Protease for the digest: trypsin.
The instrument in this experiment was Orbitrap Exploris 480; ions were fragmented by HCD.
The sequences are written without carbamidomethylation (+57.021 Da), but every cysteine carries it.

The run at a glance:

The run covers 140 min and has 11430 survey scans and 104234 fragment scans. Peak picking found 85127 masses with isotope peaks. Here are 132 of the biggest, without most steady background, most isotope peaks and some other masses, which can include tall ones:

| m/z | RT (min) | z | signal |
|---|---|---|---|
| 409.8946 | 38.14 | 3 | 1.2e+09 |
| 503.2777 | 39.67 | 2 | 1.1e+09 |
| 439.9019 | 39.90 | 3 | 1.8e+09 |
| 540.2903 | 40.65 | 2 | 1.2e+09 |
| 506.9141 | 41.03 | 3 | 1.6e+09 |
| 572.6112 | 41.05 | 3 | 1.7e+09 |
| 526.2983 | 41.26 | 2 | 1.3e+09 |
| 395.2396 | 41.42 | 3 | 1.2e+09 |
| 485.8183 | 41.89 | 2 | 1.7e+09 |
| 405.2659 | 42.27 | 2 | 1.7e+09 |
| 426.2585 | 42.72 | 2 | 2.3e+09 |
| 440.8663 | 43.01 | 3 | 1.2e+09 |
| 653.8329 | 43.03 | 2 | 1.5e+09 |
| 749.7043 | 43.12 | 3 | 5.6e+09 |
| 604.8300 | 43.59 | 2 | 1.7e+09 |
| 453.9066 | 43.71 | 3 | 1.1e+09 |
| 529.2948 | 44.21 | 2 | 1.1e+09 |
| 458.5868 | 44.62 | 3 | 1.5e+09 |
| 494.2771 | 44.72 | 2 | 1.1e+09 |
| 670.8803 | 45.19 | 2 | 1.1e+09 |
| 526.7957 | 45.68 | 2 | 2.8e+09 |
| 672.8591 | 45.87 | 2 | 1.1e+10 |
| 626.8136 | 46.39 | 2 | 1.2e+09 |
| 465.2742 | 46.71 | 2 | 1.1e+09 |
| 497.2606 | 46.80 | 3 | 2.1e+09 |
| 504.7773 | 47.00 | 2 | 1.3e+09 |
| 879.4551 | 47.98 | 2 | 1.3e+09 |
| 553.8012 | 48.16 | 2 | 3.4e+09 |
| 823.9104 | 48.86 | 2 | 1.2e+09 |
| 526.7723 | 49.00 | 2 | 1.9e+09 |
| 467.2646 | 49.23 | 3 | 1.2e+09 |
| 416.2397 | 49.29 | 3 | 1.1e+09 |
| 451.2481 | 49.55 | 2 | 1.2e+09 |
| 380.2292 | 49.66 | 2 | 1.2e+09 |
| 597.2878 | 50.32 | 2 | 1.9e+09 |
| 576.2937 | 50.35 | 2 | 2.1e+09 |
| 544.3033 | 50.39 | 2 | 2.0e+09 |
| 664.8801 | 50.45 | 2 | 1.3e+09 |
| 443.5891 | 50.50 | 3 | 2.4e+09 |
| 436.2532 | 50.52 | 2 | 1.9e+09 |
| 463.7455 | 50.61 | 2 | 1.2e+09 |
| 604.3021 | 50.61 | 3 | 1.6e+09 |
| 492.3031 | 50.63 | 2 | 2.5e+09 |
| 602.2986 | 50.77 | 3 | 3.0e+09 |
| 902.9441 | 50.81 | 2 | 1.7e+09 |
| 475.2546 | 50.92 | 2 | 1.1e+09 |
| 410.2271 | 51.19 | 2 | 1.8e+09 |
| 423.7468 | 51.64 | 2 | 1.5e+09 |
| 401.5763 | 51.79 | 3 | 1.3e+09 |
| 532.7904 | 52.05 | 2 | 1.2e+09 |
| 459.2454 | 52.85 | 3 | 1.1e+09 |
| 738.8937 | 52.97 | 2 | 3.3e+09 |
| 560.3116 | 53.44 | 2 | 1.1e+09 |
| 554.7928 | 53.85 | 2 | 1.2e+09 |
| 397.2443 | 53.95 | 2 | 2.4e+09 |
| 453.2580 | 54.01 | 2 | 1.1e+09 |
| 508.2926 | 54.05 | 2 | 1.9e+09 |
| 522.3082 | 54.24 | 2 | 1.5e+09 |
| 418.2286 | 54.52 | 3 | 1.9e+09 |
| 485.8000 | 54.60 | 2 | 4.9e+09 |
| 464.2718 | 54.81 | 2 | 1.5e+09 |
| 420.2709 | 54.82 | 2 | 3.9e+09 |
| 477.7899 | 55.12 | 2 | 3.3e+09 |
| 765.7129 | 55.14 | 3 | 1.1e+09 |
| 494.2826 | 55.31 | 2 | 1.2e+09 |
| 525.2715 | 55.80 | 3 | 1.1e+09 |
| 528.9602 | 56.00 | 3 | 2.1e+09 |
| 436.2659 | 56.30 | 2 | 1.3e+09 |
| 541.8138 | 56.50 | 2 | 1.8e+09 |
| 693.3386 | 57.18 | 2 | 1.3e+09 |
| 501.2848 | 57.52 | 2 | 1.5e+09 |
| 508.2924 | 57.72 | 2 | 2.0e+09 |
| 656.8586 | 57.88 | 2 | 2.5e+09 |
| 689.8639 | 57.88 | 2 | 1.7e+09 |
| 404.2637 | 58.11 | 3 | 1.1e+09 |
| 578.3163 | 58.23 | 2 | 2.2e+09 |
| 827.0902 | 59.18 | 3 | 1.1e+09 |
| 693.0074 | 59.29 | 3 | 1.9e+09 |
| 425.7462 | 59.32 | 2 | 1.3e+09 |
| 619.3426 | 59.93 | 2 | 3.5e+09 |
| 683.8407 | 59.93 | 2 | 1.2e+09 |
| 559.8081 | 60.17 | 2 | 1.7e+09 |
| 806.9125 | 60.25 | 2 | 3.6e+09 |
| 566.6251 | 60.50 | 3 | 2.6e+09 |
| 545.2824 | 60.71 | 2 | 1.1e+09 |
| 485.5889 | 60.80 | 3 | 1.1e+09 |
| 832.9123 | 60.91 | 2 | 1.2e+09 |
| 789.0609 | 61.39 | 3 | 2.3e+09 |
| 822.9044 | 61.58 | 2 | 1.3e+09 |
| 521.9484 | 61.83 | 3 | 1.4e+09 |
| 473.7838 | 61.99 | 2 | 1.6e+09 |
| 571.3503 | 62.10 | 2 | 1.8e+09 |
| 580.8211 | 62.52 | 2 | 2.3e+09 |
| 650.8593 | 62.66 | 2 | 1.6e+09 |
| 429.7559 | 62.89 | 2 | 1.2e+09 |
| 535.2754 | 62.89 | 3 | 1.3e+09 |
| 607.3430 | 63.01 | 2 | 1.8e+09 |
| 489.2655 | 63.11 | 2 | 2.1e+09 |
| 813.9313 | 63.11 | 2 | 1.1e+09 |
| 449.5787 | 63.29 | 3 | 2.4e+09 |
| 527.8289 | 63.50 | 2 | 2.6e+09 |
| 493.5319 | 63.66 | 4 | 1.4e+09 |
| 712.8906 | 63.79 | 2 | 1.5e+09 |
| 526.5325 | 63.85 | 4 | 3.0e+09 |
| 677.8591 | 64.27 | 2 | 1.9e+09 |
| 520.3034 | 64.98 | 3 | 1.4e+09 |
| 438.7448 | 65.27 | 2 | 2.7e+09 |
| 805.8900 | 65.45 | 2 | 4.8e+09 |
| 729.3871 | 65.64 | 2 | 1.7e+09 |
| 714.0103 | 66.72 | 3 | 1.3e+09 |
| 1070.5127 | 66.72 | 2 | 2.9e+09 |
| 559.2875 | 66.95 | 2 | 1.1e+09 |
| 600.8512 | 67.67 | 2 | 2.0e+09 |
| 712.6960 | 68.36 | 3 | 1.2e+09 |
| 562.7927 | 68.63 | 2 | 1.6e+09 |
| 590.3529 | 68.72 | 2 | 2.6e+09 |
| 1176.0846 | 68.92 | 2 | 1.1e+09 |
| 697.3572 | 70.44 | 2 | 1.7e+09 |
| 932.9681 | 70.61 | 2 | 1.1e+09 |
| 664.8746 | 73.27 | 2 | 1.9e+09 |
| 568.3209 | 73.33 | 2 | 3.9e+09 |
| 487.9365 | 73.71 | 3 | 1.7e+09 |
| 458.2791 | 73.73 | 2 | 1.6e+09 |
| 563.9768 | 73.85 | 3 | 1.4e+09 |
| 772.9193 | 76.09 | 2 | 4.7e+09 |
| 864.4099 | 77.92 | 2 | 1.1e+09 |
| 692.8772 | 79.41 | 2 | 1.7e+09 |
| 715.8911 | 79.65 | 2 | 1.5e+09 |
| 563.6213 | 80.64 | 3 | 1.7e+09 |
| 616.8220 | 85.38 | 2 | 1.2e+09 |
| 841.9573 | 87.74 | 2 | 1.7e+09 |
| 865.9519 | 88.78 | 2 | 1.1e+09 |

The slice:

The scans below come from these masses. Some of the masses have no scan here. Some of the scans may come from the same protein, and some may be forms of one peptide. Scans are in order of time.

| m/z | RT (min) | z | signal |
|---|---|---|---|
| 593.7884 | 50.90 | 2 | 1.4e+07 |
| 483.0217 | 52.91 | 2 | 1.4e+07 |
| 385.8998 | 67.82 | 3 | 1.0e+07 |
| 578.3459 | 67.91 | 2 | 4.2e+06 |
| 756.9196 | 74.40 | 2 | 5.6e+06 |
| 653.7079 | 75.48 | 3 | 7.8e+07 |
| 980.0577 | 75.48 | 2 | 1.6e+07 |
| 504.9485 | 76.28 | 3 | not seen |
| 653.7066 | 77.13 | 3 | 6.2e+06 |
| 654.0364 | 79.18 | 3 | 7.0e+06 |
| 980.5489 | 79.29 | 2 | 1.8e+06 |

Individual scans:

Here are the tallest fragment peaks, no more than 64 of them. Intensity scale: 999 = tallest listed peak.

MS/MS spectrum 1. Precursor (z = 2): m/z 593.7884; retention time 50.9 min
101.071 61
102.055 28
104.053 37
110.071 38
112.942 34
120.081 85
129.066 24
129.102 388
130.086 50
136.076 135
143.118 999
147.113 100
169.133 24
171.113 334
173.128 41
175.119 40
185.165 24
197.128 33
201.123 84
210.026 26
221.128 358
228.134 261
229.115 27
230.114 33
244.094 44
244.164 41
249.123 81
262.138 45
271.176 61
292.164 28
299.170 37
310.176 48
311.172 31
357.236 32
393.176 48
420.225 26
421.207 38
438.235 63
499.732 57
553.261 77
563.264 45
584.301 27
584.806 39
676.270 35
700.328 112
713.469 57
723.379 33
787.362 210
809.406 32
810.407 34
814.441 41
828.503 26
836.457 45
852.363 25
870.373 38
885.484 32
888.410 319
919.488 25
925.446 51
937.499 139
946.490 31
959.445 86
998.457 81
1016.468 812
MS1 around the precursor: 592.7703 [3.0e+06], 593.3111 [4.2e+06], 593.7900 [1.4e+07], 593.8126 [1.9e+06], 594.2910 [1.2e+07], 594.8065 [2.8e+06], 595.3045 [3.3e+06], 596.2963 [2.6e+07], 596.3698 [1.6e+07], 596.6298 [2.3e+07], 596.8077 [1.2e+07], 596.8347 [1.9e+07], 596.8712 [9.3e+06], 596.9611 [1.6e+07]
Peak assignments: 147.113 is y1 | 310.176 is y2 | 438.235 is y3 | 553.261 is y4 | 700.328 is y5 | 787.362 is y6 | 888.410 is y7 | 959.445 is y8 | 1016.468 is y9 | 171.113 is b2 | 228.134 is b3 | 299.170 is b4 | 129.102 is y1-18 | 130.086 is y1-17 | 292.164 is y2-18 | 420.225 is y3-18 | 421.207 is y3-17 | 998.457 is y9-18 | 499.732 is y9-18^2+ | 143.118 is a2 | 271.176 is a4 | 129.066 is int. GA | 230.114 is int. GAT | 244.094 is int. DQ | 101.071 is imm. Q | 120.081 is imm. F | 136.076 is imm. Y
Likeliest peptide: AVGATSFDQYK
Reliability: 0.99
Protein: Peptidylprolyl isomerase (DWX27_04350, A0AAQ0LQM7, Bacteroides intestinalis)

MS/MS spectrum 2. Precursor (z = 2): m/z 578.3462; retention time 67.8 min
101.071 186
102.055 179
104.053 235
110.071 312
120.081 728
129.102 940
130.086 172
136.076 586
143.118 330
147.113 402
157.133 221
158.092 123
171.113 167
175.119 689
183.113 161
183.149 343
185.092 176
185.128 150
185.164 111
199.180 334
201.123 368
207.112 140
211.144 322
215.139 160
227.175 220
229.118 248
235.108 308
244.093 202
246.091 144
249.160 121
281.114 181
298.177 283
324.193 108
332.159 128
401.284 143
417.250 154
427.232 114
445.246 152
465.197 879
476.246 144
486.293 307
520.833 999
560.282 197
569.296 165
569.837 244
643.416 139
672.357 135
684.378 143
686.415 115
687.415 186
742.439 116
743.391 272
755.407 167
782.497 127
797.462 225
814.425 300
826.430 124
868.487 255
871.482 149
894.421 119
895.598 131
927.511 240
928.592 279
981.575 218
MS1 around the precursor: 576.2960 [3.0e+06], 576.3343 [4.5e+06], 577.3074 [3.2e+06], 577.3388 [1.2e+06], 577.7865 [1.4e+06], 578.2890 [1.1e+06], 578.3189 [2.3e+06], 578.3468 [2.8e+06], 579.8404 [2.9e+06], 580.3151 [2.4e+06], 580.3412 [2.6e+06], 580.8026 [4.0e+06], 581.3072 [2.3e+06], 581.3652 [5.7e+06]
Peak assignments: 175.119 is y1 | 401.284 is y3 | 643.416 is y5 | 520.833 is y8^2+ | 244.093 is b2 | 755.407 is b6 | 868.487 is b7 | 981.575 is b8 | 158.092 is y1-17 | 782.497 is y6-17 | 569.837 is prec-17^2+ | 101.071 is imm. Q | 102.055 is imm. E
Likeliest peptide: DQLRLELIR
Reliability: 0.50
Next best: DQLRLELLR - 0.50
Protein: Peptidylprolyl isomerase (DWX27_04350, A0AAQ0LQM7, Bacteroides intestinalis)

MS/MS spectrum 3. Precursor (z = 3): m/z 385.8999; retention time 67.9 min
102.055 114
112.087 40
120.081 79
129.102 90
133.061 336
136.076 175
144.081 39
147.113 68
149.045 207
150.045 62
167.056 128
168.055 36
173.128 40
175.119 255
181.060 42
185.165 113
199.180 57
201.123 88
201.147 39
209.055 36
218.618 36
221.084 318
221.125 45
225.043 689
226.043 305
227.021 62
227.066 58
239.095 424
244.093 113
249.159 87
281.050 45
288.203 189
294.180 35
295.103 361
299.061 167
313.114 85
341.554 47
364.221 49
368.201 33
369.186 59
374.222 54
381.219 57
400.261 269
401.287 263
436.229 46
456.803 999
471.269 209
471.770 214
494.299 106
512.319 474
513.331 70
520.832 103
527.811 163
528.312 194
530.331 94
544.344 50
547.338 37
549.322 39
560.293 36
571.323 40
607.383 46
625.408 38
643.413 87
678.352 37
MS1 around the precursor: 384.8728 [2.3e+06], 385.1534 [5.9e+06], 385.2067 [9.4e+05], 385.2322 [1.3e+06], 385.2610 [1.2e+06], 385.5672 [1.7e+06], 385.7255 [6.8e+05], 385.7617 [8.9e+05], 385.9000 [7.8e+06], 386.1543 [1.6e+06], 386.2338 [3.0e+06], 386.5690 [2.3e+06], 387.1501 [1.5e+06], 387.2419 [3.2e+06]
Peak assignments: 175.119 is y1 | 288.203 is y2 | 401.287 is y3 | 201.147 is y3^2+ | 530.331 is y4 | 643.413 is y5 | 400.261 is y6^2+ | 456.803 is y7^2+ | 520.832 is y8^2+ | 244.093 is b2 | 512.319 is y4-18 | 625.408 is y5-18 | 227.066 is b2-17 | 102.055 is imm. E | 112.087 is imm. R-17
Likeliest peptide: DQLRLELIR
Reliability: 0.50
Next best: DQLRLELLR - 0.50
Protein: Peptidylprolyl isomerase (DWX27_04350, A0AAQ0LQM7, Bacteroides intestinalis)

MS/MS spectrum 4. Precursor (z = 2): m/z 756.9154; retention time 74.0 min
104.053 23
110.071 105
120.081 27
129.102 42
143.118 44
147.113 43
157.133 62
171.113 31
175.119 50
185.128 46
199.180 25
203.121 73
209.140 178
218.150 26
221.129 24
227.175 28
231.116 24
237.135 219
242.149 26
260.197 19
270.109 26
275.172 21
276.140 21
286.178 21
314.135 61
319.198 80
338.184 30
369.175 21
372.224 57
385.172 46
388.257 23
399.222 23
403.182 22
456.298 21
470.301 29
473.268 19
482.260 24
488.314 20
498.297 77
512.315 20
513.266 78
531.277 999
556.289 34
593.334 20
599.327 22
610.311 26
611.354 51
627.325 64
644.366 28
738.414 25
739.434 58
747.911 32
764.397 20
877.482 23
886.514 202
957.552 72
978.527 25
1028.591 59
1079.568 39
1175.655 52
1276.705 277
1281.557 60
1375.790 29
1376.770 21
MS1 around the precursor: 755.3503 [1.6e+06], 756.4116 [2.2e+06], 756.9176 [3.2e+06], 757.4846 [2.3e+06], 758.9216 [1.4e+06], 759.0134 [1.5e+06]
Peak assignments: 175.119 is y1 | 456.298 is y4 | 886.514 is y8 | 957.552 is y9 | 1028.591 is y10 | 1175.655 is y11 | 1276.705 is y12 | 237.135 is b2 | 338.184 is b3 | 556.289 is b5 | 627.325 is b6 | 209.140 is a2 | 599.327 is a6 | 747.911 is prec-18^2+ | 110.071 is imm. H | 120.081 is imm. F
Likeliest peptide: HVTFAAPAYVPALR
Reliability: 0.90
Protein: Peptidylprolyl isomerase (DWX27_04350, A0AAQ0LQM7, Bacteroides intestinalis)

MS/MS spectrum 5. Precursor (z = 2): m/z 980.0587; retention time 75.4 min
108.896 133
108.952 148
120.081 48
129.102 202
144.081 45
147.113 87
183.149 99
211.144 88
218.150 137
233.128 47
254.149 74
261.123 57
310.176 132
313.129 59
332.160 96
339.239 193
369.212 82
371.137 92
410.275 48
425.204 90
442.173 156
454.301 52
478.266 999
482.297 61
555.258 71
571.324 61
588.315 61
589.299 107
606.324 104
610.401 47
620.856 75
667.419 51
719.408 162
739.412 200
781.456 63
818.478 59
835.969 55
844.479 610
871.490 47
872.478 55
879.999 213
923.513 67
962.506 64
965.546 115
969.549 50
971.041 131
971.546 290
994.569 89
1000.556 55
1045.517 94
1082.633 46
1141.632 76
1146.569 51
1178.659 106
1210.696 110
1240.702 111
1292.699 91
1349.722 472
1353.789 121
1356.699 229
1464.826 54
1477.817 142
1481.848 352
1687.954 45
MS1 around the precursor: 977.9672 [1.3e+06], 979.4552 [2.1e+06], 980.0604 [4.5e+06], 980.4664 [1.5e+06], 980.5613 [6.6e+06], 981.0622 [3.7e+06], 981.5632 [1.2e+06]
Peak assignments: 147.113 is y1 | 218.150 is y2 | 478.266 is y4 | 606.324 is y5 | 719.408 is y6 | 818.478 is y7 | 965.546 is y8 | 1178.659 is y11 | 1292.699 is y12 | 1349.722 is y13 | 1477.817 is y14 | 739.412 is y14^2+ | 1687.954 is y16 | 844.479 is y16^2+ | 879.999 is y17^2+ | 923.513 is y18^2+ | 369.212 is b4 | 482.297 is b5 | 667.419 is b7 | 781.456 is b8 | 994.569 is b11 | 1141.632 is b12 | 571.324 is b12^2+ | 1240.702 is b13 | 620.856 is b13^2+ | 1353.789 is b14 | 1481.848 is b15 | 871.490 is b17^2+ | 129.102 is y1-18 | 589.299 is y5-17 | 835.969 is y16-17^2+ | 254.149 is b3-18 | 1464.826 is b15-17 | 454.301 is a5 | 971.546 is prec-17^2+ | 183.149 is int. PI-28 | 211.144 is int. PI | 233.128 is int. PY-28 | 261.123 is int. PY | 332.160 is int. PYA | 339.239 is int. PIK | 410.275 is int. APIK | 120.081 is imm. F
Likeliest peptide: LSAPIKGNGGVFVLQPYAK
Reliability: 0.99
Protein: Peptidylprolyl isomerase (DWX27_04350, A0AAQ0LQM7, Bacteroides intestinalis)

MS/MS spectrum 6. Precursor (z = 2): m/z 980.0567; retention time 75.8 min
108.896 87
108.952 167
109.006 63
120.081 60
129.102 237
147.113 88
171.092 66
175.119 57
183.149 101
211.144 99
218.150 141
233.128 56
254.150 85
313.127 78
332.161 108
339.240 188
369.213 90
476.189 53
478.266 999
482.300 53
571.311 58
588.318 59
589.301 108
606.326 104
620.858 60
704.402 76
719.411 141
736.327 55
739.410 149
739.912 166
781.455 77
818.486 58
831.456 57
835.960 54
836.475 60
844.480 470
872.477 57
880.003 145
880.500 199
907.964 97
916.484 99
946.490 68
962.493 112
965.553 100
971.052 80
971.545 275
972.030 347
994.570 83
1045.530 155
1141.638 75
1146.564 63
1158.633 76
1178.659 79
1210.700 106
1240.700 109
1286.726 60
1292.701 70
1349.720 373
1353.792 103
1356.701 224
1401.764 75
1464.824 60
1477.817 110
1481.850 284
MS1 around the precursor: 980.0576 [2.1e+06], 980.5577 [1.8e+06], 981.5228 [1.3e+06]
Same precursor as scan 5 and at about the same time. Shared peaks include that scan's y8, y11, y12, y13, y14, y14^2+, y16^2+ and y17^2+.
Peak assignments: 147.113 is y1 | 218.150 is y2 | 478.266 is y4 | 606.326 is y5 | 719.411 is y6 | 818.486 is y7 | 965.553 is y8 | 1178.659 is y11 | 1292.701 is y12 | 1349.720 is y13 | 1477.817 is y14 | 739.410 is y14^2+ | 844.480 is y16^2+ | 880.003 is y17^2+ | 369.213 is b4 | 482.300 is b5 | 781.455 is b8 | 994.570 is b11 | 1141.638 is b12 | 1240.700 is b13 | 620.858 is b13^2+ | 1353.792 is b14 | 1481.850 is b15 | 129.102 is y1-18 | 589.301 is y5-17 | 835.960 is y16-17^2+ | 254.150 is b3-18 | 1464.824 is b15-17 | 971.052 is prec-18^2+ | 971.545 is prec-17^2+ | 183.149 is int. PI-28 | 211.144 is int. PI | 332.161 is int. PYA | 339.240 is int. PIK | 120.081 is imm. F | 739.912 is y14^2+ M+1 | 880.500 is y17^2+ M+1
Likeliest peptide: LSAPIKGNGGVFVLQPYAK
Reliability: 0.99
Protein: Peptidylprolyl isomerase (DWX27_04350, A0AAQ0LQM7, Bacteroides intestinalis)

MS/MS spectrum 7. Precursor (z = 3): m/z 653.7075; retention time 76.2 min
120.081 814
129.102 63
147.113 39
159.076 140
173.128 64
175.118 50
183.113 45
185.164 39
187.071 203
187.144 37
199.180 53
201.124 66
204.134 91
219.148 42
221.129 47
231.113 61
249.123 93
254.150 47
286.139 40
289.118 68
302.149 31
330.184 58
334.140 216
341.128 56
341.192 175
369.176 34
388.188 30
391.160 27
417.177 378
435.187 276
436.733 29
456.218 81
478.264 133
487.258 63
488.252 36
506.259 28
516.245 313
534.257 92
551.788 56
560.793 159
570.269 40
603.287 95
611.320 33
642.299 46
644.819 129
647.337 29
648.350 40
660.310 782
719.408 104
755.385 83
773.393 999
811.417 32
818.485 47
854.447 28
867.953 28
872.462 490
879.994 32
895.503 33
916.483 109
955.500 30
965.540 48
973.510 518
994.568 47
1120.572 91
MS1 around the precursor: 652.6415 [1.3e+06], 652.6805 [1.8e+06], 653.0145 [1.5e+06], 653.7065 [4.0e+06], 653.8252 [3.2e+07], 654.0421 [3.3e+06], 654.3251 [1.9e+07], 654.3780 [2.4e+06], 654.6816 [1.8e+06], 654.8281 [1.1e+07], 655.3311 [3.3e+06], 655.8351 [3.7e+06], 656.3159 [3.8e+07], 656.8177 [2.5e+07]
Same neutral mass as scan 6, in a different charge state and at about the same time. Recurring here: that scan's b11, y1, y4, y6, y7, y8 and y17^2+.
Peak assignments: 147.113 is y1 | 478.264 is y4 | 719.408 is y6 | 818.485 is y7 | 965.540 is y8 | 879.994 is y17^2+ | 201.124 is b2 | 895.503 is b10 | 994.568 is b11 | 129.102 is y1-18 | 183.113 is b2-18 | 254.150 is b3-18 | 173.128 is a2 | 120.081 is imm. F
Likeliest peptide: LSAPIKGNGGVFVLQPYAK
Reliability: 0.90
Protein: Peptidylprolyl isomerase (DWX27_04350, A0AAQ0LQM7, Bacteroides intestinalis)
Looks chimeric with: DAFTVLGFDHGK/2 at m/z 653.82, with 187.071 is b2 | 204.134 is y2 | 334.140 is b3 | 341.192 is y3 | 435.187 is b4 | 456.218 is y4 | 534.257 is b5 | 603.287 is y5 | 647.337 is b6 | 660.310 is y6 | 773.393 is y7 | 872.462 is y8 | 973.510 is y9 | 1120.572 is y10

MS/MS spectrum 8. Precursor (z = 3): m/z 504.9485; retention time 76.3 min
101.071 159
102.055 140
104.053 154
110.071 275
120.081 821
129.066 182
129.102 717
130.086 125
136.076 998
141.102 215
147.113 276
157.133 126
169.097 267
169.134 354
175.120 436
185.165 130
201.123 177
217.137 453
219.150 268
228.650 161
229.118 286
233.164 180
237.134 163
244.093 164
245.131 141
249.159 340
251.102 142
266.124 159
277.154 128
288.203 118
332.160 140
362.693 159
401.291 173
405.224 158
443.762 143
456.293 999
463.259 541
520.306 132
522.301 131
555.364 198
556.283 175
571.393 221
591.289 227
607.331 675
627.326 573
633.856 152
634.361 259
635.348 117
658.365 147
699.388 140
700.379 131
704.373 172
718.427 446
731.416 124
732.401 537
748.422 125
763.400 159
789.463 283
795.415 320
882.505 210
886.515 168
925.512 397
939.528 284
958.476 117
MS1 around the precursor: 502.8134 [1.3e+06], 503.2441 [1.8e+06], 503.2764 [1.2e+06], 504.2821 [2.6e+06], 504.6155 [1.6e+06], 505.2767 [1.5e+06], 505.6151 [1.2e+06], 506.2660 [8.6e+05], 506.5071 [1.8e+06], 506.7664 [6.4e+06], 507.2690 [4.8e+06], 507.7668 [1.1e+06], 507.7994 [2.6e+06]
Same neutral mass as scan 4, in a different charge state, but 2 min later. Recurring here: that scan's b2, b5, b6, y1, y4 and y8.
Peak assignments: 175.120 is y1 | 288.203 is y2 | 456.293 is y4 | 228.650 is y4^2+ | 555.364 is y5 | 718.427 is y6 | 789.463 is y7 | 886.515 is y8 | 443.762 is y8^2+ | 237.134 is b2 | 556.283 is b5 | 627.326 is b6 | 362.693 is b7^2+ | 795.415 is b8 | 958.476 is b9 | 332.160 is int. PAY | 110.071 is imm. H | 120.081 is imm. F | 136.076 is imm. Y
Likeliest peptide: HVTFAAPAYVPALR
Reliability: 0.99
Protein: Peptidylprolyl isomerase (DWX27_04350, A0AAQ0LQM7, Bacteroides intestinalis)

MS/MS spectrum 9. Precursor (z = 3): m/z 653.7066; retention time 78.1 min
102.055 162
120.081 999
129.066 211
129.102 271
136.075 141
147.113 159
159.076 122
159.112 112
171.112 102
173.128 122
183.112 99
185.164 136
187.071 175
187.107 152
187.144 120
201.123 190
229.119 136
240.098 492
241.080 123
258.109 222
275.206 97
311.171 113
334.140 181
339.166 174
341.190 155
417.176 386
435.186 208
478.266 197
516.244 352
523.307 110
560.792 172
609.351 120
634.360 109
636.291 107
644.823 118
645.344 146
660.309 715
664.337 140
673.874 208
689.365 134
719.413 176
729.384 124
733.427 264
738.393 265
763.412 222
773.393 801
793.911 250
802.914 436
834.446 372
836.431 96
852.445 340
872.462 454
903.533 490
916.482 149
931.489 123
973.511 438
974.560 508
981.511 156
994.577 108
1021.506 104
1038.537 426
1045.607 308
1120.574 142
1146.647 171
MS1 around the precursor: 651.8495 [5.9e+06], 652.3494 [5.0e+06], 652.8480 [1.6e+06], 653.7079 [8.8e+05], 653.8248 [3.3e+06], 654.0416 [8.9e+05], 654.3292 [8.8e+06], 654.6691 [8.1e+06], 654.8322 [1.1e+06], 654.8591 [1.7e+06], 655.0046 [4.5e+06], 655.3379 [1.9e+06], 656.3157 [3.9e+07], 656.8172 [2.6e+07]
Same neutral mass as scan 6, at another charge, but 2 min later. Shared peaks include scan 6's b11, y1, y4 and y6.
Peak assignments: 147.113 is y1 | 478.266 is y4 | 719.413 is y6 | 201.123 is b2 | 994.577 is b11 | 129.102 is y1-18 | 183.112 is b2-18 | 173.128 is a2 | 120.081 is imm. F | 136.075 is imm. Y
Likeliest peptide: LSAPIKGNGGVFVLQPYAK
Reliability: 0.90
Protein: Peptidylprolyl isomerase (DWX27_04350, A0AAQ0LQM7, Bacteroides intestinalis)
Looks chimeric with: DAFTVLGFDHGK/2 at m/z 653.82, with 187.071 is b2 | 334.140 is b3 | 341.190 is y3 | 435.186 is b4 | 660.309 is y6 | 773.393 is y7 | 872.462 is y8 | 973.511 is y9 | 1120.574 is y10

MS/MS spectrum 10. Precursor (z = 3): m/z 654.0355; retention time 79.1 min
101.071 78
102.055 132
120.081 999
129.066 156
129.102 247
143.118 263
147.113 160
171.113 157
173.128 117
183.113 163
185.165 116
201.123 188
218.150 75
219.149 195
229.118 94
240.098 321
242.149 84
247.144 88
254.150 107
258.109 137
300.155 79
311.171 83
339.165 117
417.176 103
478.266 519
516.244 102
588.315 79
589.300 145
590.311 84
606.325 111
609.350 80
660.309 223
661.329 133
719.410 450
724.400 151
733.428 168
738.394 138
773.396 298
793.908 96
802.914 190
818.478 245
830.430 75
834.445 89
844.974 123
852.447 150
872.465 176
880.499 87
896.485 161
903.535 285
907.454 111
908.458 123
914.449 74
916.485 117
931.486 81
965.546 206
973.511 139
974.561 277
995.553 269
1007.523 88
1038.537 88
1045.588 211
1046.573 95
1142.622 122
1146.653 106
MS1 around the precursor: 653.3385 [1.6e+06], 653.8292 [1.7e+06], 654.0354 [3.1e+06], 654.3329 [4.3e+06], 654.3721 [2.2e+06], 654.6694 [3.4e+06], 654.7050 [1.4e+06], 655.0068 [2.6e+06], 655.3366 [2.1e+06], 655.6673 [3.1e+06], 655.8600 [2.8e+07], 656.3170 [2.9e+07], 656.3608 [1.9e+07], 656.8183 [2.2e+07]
Relative to scan 5, this peptide measures about 0.98 Da heavier. The peaks in common include scan 5's y1, y2, y4, y5, y6, y7 and y8. Moved by the same mass, divided by the ion's charge: scan 5's b11 to 995.553, b12 to 1142.622, y16^2+ to 844.974, y17^2+ to 880.499.
Peak assignments: 147.113 is y1 | 218.150 is y2 | 478.266 is y4 | 606.325 is y5 | 719.410 is y6 | 818.478 is y7 | 965.546 is y8 | 844.974 is y16^2+ | 880.499 is y17^2+ | 201.123 is b2 | 896.485 is b10 | 995.553 is b11 | 1142.622 is b12 | 129.102 is y1-18 | 589.300 is y5-17 | 183.113 is b2-18 | 254.150 is b3-18 | 173.128 is a2 | 101.071 is imm. Q | 120.081 is imm. F
Likeliest peptide: LSAPIKGN[Deamidated]GGVFVLQPYAK
Reliability: 0.90
Protein: Peptidylprolyl isomerase (DWX27_04350, A0AAQ0LQM7, Bacteroides intestinalis)

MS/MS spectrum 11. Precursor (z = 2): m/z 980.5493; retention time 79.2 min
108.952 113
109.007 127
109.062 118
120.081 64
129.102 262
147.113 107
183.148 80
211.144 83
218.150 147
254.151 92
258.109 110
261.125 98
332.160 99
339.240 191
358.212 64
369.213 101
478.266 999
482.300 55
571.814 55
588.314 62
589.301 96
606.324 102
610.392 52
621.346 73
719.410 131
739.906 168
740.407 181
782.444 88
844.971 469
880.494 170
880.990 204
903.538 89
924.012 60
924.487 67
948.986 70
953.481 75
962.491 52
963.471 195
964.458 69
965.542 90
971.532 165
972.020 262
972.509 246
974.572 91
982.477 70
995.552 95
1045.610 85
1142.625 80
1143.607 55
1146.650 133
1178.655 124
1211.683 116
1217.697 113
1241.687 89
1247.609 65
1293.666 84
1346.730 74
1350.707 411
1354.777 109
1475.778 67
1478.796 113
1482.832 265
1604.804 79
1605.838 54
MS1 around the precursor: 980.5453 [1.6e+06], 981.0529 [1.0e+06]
Same neutral mass as scan 10, at another charge and at about the same time. Shared peaks include that scan's y1, y2, y4, y5, y6, y8, y16^2+ and y17^2+.
Peak assignments: 147.113 is y1 | 218.150 is y2 | 478.266 is y4 | 606.324 is y5 | 719.410 is y6 | 965.542 is y8 | 1178.655 is y11 | 1350.707 is y13 | 1478.796 is y14 | 739.906 is y14^2+ | 844.971 is y16^2+ | 880.494 is y17^2+ | 924.012 is y18^2+ | 369.213 is b4 | 482.300 is b5 | 610.392 is b6 | 782.444 is b8 | 995.552 is b11 | 1142.625 is b12 | 571.814 is b12^2+ | 1241.687 is b13 | 621.346 is b13^2+ | 1354.777 is b14 | 1482.832 is b15 | 129.102 is y1-18 | 589.301 is y5-17 | 254.151 is b3-18 | 971.532 is prec-18^2+ | 183.148 is int. PI-28 | 211.144 is int. PI | 261.125 is int. PY | 332.160 is int. PYA | 339.240 is int. PIK | 120.081 is imm. F | 740.407 is y14^2+ M+1 | 880.990 is y17^2+ M+1
Likeliest peptide: LSAPIKGN[Deamidated]GGVFVLQPYAK
Reliability: 0.99
Protein: Peptidylprolyl isomerase (DWX27_04350, A0AAQ0LQM7, Bacteroides intestinalis)

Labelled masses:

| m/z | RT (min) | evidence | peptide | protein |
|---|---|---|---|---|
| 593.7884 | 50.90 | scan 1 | AVGATSFDQYK | Peptidylprolyl isomerase (A0AAQ0LQM7) |
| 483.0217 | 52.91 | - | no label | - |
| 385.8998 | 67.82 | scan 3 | DQLRLELIR (I or L uncertain) | Peptidylprolyl isomerase (A0AAQ0LQM7) |
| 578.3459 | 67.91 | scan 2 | DQLRLELIR (I or L uncertain) | Peptidylprolyl isomerase (A0AAQ0LQM7) |
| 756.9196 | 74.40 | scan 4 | HVTFAAPAYVPALR | Peptidylprolyl isomerase (A0AAQ0LQM7) |
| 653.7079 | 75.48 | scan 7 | LSAPIKGNGGVFVLQPYAK | Peptidylprolyl isomerase (A0AAQ0LQM7) |
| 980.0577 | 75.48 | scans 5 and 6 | LSAPIKGNGGVFVLQPYAK | Peptidylprolyl isomerase (A0AAQ0LQM7) |
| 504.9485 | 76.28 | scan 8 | HVTFAAPAYVPALR | Peptidylprolyl isomerase (A0AAQ0LQM7) |
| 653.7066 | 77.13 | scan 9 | LSAPIKGNGGVFVLQPYAK | Peptidylprolyl isomerase (A0AAQ0LQM7) |
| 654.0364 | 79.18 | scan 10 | LSAPIKGN[Deamidated]GGVFVLQPYAK | Peptidylprolyl isomerase (A0AAQ0LQM7) |
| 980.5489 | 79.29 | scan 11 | LSAPIKGN[Deamidated]GGVFVLQPYAK | Peptidylprolyl isomerase (A0AAQ0LQM7) |

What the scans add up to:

- Scans 1, 2, 3, 4, 5, 6, 7, 8, 9, 10 and 11: 4 peptides of Peptidylprolyl isomerase (DWX27_04350, A0AAQ0LQM7, Bacteroides intestinalis). These scans cover residues 575-583, 596-606, 618-631 and 649-667 of its 712 residues.